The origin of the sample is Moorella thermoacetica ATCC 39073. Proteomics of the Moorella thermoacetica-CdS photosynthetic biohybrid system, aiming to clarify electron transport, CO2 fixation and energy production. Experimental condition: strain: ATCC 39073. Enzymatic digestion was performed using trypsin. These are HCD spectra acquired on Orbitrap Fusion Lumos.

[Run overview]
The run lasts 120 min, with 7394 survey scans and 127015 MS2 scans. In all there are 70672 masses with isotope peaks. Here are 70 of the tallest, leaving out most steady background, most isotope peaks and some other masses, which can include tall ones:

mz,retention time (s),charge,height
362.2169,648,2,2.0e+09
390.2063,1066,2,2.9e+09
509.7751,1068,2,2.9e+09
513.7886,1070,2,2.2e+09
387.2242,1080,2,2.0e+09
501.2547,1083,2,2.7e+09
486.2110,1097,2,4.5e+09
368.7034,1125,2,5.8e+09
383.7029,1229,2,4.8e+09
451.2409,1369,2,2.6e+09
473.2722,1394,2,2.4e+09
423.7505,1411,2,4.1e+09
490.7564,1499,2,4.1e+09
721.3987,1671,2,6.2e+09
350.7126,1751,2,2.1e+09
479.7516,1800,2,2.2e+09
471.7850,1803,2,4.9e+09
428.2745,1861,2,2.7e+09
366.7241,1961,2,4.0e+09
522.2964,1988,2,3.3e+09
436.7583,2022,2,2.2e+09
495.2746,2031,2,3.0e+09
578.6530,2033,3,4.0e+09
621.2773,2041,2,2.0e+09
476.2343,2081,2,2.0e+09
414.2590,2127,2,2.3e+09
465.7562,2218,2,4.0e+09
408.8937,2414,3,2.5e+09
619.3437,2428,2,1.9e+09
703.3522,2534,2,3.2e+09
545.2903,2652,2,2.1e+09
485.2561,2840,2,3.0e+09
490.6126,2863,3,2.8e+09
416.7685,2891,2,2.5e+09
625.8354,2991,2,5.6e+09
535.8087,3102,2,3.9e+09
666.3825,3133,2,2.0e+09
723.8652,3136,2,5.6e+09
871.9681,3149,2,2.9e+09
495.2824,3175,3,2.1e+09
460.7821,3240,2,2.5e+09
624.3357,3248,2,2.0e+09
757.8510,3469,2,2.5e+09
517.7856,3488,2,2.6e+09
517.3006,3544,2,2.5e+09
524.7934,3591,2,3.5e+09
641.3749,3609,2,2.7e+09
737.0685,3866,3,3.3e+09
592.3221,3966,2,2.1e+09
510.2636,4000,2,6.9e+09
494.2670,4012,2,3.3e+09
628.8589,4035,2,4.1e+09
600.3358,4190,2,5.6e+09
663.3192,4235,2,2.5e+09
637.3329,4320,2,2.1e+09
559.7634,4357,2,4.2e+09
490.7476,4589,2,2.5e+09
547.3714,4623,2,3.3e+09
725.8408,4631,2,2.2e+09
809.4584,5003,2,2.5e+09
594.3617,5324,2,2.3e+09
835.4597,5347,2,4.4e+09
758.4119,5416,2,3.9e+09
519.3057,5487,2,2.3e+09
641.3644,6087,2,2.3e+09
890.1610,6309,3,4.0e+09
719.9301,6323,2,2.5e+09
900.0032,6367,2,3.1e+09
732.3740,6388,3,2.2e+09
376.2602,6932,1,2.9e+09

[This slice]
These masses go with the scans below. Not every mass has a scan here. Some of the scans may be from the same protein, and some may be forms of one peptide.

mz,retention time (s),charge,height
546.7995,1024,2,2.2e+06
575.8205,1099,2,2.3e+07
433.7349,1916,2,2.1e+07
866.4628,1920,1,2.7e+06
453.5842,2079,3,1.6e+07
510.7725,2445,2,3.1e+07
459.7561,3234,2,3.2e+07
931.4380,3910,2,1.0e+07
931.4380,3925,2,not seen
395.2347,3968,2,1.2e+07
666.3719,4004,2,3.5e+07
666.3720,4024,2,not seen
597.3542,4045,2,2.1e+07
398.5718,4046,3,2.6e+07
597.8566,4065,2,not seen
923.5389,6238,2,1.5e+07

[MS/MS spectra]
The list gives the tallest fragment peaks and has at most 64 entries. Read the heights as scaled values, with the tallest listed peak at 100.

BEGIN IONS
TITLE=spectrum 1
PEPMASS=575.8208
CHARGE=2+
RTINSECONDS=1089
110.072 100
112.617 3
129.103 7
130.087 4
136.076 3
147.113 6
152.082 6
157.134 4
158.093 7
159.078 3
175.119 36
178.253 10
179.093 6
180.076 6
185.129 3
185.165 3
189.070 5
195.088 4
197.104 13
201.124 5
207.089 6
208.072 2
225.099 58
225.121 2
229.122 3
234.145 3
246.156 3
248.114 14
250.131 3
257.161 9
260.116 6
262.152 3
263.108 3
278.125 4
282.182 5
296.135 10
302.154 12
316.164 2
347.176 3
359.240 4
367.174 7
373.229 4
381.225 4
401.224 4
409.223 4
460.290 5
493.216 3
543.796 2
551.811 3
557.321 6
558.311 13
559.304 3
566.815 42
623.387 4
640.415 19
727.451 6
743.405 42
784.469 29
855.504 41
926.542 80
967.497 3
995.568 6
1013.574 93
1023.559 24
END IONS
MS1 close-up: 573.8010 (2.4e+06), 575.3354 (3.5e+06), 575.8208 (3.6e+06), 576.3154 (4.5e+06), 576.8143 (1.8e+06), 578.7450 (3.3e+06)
Matched peaks: imm H 110.072; int AL-CO 157.134; y1-NH3 158.093; int SA 159.078; y1 175.119; int AL 185.129; a2 197.104; b2-H2O 207.089; b2 225.099; y2 246.156; b3-H2O 278.125; int PAL 282.182; b3 296.135; y3 359.240; b4 367.174; b6-H2O 493.216; parent-H2O++ 566.815; y6-NH3 623.387; y6 640.415; y7 727.451; y8 784.469; y9 855.504; y10 926.542; y11-H2O 995.568; y11 1013.574
Assignment: HSAAGSPALLAR
Assignment confidence: very high

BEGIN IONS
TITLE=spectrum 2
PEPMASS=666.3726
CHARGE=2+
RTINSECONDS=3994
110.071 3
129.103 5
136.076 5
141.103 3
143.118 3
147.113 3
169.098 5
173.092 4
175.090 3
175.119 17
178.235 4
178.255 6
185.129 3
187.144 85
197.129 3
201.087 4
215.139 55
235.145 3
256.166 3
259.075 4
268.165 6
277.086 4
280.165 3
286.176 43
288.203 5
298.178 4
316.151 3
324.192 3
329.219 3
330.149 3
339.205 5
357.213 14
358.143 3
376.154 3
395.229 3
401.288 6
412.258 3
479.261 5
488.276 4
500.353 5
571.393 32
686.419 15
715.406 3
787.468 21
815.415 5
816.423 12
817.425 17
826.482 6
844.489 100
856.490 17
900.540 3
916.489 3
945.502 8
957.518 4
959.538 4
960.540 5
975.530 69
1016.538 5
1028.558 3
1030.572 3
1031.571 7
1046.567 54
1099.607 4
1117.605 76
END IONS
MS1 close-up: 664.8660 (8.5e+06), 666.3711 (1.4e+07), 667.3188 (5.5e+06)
Matched peaks: y1 175.119; int LA 185.129; a2 187.144; b2-H2O 197.129; b2 215.139; int LAA 256.166; b3-H2O 268.165; b3 286.176; y2 288.203; a4 329.219; b4-H2O 339.205; b4 357.213; y3 401.288; y9-H2O++ 479.261; y4 500.353; y5 571.393; y6 686.419; y7 787.468; y8-H2O 826.482; y8 844.489; y9-H2O 957.518; y9 975.530; y10-H2O 1028.558; y10 1046.567; y11 1117.605
Assignment: TLAAMGTDAVIIR
Assignment confidence: very high

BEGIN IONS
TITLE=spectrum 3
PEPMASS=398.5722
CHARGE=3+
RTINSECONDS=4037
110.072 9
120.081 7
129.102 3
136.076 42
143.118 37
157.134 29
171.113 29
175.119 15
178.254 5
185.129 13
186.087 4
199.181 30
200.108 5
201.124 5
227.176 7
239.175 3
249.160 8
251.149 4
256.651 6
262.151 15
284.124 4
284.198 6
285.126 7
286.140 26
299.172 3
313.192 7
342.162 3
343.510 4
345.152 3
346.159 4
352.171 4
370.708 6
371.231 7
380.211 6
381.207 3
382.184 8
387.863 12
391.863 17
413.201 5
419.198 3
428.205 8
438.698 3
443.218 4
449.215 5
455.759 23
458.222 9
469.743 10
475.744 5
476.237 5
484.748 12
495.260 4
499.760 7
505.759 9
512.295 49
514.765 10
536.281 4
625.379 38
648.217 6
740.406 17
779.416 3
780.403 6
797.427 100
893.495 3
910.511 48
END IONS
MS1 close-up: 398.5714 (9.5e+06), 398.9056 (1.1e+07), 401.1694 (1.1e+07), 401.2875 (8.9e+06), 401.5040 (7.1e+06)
Matched peaks: imm H 110.072; a2 143.118; int AI-CO 157.134; b2 171.113; y1 175.119; int AI 185.129; int IL-CO 199.181; y3++ 200.108; int IL 227.176; int LH 251.149; y4++ 256.651; y2 262.151; b3 284.198; int LGD 286.140; y5++ 313.192; y6++ 370.708; y3-NH3 382.184; y8++ 455.759; y4 512.295; y5 625.379; y6 740.406; y7-H2O 779.416; y7-NH3 780.403; y7 797.427; y8 910.511
Assignment: VAILGDILHSR
Assignment confidence: very high

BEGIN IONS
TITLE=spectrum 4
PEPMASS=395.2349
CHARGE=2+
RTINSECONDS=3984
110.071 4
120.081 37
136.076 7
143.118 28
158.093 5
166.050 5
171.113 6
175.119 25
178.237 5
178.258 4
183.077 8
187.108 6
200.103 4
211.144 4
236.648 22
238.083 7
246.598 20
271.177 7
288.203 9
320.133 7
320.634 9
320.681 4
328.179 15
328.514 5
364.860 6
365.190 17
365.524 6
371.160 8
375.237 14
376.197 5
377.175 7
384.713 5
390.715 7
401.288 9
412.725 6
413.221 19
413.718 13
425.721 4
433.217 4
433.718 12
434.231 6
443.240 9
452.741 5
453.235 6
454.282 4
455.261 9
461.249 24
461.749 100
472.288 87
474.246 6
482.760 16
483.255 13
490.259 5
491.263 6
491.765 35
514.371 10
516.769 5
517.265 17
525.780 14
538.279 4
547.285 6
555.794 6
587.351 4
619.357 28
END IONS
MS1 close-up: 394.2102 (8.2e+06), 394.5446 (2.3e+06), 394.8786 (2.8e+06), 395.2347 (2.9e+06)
Matched peaks: imm F 120.081; a2 143.118; y1-NH3 158.093; b2 171.113; y1 175.119; y4++ 236.648; y2-NH3 271.177; y2 288.203; y3 375.237; y4-H2O 454.282; y4-NH3 455.261; y4 472.288; y5 619.357
Assignment: GLFPSLR
Assignment confidence: very high

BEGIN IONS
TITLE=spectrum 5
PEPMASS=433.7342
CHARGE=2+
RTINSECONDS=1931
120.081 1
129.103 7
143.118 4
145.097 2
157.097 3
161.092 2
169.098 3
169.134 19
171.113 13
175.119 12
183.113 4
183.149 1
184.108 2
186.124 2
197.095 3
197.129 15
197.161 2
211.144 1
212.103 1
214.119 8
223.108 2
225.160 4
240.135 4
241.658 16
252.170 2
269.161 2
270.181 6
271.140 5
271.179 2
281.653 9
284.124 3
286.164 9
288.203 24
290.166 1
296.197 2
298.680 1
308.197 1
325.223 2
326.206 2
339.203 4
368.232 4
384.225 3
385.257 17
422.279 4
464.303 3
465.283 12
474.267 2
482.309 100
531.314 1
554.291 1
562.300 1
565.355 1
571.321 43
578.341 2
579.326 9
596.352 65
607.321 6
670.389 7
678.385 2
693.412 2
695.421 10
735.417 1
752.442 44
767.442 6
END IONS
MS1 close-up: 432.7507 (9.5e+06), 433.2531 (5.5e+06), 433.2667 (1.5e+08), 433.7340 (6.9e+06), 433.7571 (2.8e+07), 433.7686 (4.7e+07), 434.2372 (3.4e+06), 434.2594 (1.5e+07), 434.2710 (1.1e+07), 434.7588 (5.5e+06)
Matched peaks: imm F 120.081; y1-H2O 129.103; a2 161.092; y3-H2O 271.179; y5 531.314; y6 678.385
Assignment: TSFELAAK
Assignment confidence: high
Probably co-isolated: LGVNPPIR (2+, m/z 433.27): b2 171.113; y1 175.119; b3 270.181; y2 288.203; b4 384.225; y3 385.257; y4 482.309; y5 596.352; y6 695.421; y7 752.442

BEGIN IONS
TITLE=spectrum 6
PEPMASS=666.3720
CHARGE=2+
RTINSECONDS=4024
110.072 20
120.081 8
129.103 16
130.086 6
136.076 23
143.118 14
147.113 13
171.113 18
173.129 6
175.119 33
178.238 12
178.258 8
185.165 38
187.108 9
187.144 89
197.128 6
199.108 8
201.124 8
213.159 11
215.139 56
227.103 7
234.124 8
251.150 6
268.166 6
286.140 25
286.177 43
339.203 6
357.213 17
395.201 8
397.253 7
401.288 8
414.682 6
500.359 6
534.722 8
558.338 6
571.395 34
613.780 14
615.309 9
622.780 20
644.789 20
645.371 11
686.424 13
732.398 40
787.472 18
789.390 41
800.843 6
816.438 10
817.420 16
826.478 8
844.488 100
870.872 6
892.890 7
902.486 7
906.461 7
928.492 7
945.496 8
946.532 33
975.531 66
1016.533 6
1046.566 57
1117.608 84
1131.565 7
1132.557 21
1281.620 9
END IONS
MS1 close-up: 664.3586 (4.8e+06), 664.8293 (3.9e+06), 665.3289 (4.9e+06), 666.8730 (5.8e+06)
The same precursor as scan 2 and at about the same time. The peaks in common include scan 2's y4, y5, y6, y7, y8, y9, y10 and y11.
Matched peaks: int AV-CO 143.118; int AV 171.113; y1 175.119; int VI-CO 185.165; a2 187.144; b2-H2O 197.128; int VI 213.159; b2 215.139; b3-H2O 268.166; int DAV 286.140; b3 286.177; b4-H2O 339.203; b4 357.213; y3 401.288; y4 500.359; y5 571.395; y6 686.424; y7 787.472; y8-H2O 826.478; y8 844.488; y9 975.531; y10 1046.566; y11 1117.608
Assignment: TLAAMGTDAVIIR
Assignment confidence: very high

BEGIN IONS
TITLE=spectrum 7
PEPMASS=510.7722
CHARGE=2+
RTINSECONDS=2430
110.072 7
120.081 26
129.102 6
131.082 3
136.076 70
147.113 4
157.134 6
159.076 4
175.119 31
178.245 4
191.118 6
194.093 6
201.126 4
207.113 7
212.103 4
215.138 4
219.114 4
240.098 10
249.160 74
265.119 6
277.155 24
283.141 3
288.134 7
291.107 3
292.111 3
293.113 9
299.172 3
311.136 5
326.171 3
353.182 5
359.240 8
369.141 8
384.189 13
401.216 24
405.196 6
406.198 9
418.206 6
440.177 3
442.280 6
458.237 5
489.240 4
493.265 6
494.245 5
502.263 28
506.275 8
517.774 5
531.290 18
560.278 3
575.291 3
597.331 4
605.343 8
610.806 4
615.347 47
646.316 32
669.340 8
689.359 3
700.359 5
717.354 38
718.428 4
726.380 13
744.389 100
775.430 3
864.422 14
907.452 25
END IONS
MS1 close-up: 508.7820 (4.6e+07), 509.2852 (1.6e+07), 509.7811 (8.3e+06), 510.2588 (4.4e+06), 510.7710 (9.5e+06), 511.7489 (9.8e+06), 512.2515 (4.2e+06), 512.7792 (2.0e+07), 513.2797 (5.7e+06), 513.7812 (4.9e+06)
Matched peaks: imm Y 136.076; y1 175.119; int LT 215.138; a2 249.160; int YE-CO 265.119; b2 277.155; int YE 293.113; y5-H2O++ 299.172; y3-NH3 384.189; y3 401.216; b3 406.198; y4 502.263; y5-H2O 597.331; y5 615.347; y6-H2O 726.380; y6 744.389; y7 907.452
Assignment: LYELTPER
Assignment confidence: very high
Probably co-isolated: ASFADLQDR (2+, m/z 511.75): b2 159.076; y3 418.206; y4 531.290; y5 646.316; y6 717.354; y7 864.422

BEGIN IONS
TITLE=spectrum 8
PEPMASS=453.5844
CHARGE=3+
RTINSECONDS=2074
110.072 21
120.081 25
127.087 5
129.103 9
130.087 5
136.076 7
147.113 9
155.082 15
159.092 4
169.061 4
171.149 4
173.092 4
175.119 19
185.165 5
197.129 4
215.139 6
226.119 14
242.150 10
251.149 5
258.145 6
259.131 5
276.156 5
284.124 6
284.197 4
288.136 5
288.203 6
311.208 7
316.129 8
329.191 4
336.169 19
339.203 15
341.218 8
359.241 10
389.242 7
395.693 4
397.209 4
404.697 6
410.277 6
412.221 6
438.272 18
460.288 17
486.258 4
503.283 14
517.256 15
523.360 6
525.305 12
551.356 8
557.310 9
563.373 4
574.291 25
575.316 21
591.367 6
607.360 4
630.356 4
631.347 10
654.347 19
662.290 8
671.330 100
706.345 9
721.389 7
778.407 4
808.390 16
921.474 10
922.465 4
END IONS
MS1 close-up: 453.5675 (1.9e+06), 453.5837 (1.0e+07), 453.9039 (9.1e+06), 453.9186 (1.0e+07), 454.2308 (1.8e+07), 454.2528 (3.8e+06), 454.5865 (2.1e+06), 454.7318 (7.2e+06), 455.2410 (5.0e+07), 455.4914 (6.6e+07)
Matched peaks: imm H 110.072; a2 127.087; b2 155.082; y1 175.119; b3 226.119; int GAL 242.150; int LH 251.149; y4++ 259.131; int ALV 284.197; a4 311.208; y6++ 336.169; b4 339.203; int GALV 341.218; y7++ 404.697; a5 410.277; b5 438.272; y4 517.256; a6 523.360; b6 551.356; y12++ 631.347; y6 671.330; y7 808.390; y8 921.474
Assignment: PGALVLHPGPMNR
Assignment confidence: very high

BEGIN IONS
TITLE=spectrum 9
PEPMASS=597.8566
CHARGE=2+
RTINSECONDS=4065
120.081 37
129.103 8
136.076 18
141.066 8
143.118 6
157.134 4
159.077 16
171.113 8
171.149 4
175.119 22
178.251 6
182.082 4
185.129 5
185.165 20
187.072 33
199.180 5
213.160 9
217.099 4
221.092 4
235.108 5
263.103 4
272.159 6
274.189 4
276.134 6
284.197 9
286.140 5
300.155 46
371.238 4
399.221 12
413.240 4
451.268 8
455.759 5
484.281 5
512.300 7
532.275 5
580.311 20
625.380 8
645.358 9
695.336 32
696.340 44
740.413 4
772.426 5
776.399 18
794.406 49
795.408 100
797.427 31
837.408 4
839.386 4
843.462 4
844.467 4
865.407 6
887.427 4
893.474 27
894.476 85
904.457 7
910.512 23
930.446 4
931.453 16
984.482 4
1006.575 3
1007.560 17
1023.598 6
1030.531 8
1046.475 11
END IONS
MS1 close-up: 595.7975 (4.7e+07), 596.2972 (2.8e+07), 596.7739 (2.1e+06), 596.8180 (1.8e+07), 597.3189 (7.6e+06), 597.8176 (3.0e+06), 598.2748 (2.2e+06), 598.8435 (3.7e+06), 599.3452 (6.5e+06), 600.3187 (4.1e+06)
Matched peaks: a2 143.118; b2 171.113; y1 175.119; b3 284.197; y7++ 399.221; y8++ 455.759; y4 512.300; y5 625.380; y6 740.413; y7 797.427; y8 910.512; y9-NH3 1006.575; y9 1023.598
Assignment: VAILGDILHSR selected as M+1
Assignment confidence: very high

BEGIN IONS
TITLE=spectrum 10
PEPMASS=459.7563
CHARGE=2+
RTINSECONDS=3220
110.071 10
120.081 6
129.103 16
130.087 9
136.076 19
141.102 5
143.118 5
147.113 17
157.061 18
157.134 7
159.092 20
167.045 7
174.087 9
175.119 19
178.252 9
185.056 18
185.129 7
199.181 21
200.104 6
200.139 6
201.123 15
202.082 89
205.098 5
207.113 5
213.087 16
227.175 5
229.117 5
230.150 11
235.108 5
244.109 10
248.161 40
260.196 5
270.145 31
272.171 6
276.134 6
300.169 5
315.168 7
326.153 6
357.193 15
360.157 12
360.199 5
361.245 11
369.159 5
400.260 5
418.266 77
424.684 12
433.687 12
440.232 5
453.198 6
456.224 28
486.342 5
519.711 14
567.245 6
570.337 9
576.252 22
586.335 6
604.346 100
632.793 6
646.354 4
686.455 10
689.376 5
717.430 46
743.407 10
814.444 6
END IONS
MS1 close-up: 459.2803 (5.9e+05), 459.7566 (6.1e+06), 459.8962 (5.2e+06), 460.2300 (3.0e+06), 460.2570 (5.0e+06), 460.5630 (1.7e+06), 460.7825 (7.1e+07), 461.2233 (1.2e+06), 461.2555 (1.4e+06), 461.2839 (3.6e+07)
Matched peaks: y1-H2O 129.103; y1-NH3 130.087; y1 147.113; imm W 159.092; a2 174.087; b2-NH3 185.056; y4-NH3++ 201.123; b2 202.082; y2-H2O 230.150; int WG 244.109; y2 248.161; int IW 300.169; b3 315.168; int IWG 357.193; y3 361.245; y4-H2O 400.260; y4 418.266; y5-H2O 586.335; y5 604.346; y6 717.430; y7-NH3 814.444
Assignment: SNIWGLTK
Assignment confidence: very high

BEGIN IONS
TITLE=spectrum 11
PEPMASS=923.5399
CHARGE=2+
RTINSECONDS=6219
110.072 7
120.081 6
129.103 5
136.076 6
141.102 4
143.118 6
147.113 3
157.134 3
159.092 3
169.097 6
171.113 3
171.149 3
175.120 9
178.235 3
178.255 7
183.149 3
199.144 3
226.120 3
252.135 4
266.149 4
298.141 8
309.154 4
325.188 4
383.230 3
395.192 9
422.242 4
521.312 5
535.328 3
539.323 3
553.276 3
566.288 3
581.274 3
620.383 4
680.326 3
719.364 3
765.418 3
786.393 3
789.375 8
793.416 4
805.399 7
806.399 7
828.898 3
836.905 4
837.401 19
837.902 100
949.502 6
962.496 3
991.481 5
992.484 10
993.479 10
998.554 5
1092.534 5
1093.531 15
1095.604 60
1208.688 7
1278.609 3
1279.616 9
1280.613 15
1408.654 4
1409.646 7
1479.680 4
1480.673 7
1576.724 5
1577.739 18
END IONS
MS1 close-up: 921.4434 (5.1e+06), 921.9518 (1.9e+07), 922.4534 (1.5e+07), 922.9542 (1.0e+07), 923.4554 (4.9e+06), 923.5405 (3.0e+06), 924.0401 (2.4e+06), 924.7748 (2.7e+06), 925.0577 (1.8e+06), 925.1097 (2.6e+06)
Matched peaks: y1-H2O 129.103; y1 147.113; a2 171.149; b2 199.144; b7-H2O 620.383; y9 998.554; y10 1095.604; y11 1208.688
Assignment: VVGPATLIPPEIENLGVK
Assignment confidence: high

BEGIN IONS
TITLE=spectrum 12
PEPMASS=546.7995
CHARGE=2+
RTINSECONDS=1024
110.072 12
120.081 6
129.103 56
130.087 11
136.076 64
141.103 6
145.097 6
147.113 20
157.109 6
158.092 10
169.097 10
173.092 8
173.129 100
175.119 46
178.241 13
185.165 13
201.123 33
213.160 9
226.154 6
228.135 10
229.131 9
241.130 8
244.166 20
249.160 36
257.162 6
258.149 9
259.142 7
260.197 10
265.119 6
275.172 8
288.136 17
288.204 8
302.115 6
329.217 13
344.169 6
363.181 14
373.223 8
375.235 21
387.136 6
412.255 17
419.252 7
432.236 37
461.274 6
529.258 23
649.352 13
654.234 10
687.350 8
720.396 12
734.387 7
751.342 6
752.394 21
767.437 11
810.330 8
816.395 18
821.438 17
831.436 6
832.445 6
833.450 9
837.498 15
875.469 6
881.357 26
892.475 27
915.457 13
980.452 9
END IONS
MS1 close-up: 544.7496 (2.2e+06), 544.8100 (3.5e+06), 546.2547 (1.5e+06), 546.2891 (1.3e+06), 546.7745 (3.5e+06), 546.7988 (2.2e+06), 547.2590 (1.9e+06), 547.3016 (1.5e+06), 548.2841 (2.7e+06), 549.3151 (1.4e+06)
Matched peaks: y1-H2O 129.103; y1-NH3 130.087; y1 147.113; a2 173.129; b2 201.123; a3 244.166; y2-H2O 257.162; y2-NH3 258.149; y2 275.172; y4 461.274; y6 649.352; y7 720.396; y8 821.438; y9 892.475
Assignment: SIATATSSVQK
Assignment confidence: very high

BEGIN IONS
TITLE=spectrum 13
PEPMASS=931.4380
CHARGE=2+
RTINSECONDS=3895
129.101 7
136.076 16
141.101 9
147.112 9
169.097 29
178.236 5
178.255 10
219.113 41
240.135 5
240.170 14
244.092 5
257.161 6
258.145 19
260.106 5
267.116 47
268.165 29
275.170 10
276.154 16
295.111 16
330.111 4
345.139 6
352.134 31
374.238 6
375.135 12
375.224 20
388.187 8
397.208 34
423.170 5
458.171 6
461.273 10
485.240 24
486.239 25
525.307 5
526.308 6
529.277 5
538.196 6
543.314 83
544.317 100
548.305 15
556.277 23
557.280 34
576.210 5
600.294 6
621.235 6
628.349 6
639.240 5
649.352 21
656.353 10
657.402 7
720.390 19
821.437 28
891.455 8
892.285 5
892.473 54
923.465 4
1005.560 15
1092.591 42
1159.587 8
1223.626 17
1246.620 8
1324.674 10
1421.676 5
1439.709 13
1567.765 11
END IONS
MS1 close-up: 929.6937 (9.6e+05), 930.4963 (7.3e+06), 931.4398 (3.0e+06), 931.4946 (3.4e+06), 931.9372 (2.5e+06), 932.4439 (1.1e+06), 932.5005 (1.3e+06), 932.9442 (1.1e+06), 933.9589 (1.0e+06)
Against scan 12, this peptide measures about 769.28 Da heavier. Shared peaks include that scan's y1, y2, y4, y6, y7, y8 and y9.
Matched peaks: y1-H2O 129.101; imm Y 136.076; y1 147.112; int GAD 244.092; y2-H2O 257.161; y2-NH3 258.145; int MGA 260.106; a2 267.116; y2 275.170; b2 295.111; int GADT 345.139; b3 352.134; y3 374.238; int MGAD 375.135; b4 423.170; y4 461.273; b5 538.196; y5 548.305; b6-H2O 621.235; b6 639.240; y6 649.352; y7 720.390; y8 821.437; y9 892.473; y10 1005.560; y11 1092.591; y12 1223.626; y13 1324.674; y14 1439.709; y16 1567.765
Assignment: YMGADTMSIATATSSVQK
Assignment confidence: very high

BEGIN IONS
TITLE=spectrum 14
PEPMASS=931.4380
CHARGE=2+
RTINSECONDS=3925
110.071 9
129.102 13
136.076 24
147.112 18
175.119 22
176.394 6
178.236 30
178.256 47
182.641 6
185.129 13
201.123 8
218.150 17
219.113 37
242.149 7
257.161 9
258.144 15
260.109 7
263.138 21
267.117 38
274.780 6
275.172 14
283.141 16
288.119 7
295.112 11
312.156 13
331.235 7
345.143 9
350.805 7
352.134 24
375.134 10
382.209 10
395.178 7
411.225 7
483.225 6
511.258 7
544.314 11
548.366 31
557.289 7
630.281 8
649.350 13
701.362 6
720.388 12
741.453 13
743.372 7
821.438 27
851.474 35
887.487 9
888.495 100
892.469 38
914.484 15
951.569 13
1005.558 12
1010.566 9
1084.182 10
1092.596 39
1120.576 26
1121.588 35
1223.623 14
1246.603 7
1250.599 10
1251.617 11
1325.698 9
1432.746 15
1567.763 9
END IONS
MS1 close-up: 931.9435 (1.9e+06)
The same precursor as scan 13. Recurring here: that scan's y6, y7, y8, y9, y10, y11, y12 and y16.
Matched peaks: y1-H2O 129.102; imm Y 136.076; y1 147.112; y2-H2O 257.161; y2-NH3 258.144; a2 267.117; y2 275.172; int ADT 288.119; b2 295.112; int GADT 345.143; b3 352.134; int MGAD 375.134; y6 649.350; y7 720.388; y8 821.438; y9 892.469; y10 1005.558; y11 1092.596; y12 1223.623; y16 1567.763
Assignment: YMGADTMSIATATSSVQK
Assignment confidence: very high

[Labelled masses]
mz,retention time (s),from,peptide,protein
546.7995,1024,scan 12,SIATATSSVQK,pyrB
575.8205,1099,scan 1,HSAAGSPALLAR,pyrB
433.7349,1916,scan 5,TSFELAAK,pyrB
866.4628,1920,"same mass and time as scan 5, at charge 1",TSFELAAK,pyrB
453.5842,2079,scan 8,PGALVLHPGPMNR,pyrB
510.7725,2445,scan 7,LYELTPER,pyrB
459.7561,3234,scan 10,SNIWGLTK,pyrB
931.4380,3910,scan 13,YMGADTMSIATATSSVQK,pyrB
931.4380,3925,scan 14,YMGADTMSIATATSSVQK,pyrB
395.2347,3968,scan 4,GLFPSLR,pyrB
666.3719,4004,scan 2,TLAAMGTDAVIIR,pyrB
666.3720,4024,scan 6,TLAAMGTDAVIIR,pyrB
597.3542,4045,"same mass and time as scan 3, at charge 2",VAILGDILHSR,pyrB
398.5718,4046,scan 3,VAILGDILHSR,pyrB
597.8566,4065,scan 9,VAILGDILHSR selected as M+1,pyrB
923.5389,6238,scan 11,VVGPATLIPPEIENLGVK,pyrB

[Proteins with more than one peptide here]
- Scans 1, 2, 3, 4, 5, 6, 7, 8, 9, 10, 11, 12, 13 and 14: 11 peptides of Aspartate carbamoyltransferase catalytic subunit (pyrB, Q2RK43). These scans cover residues 61-86, 96-120, 159-169, 173-180, 187-204, 232-238, 243-250 and 256-268 of its 307 residues.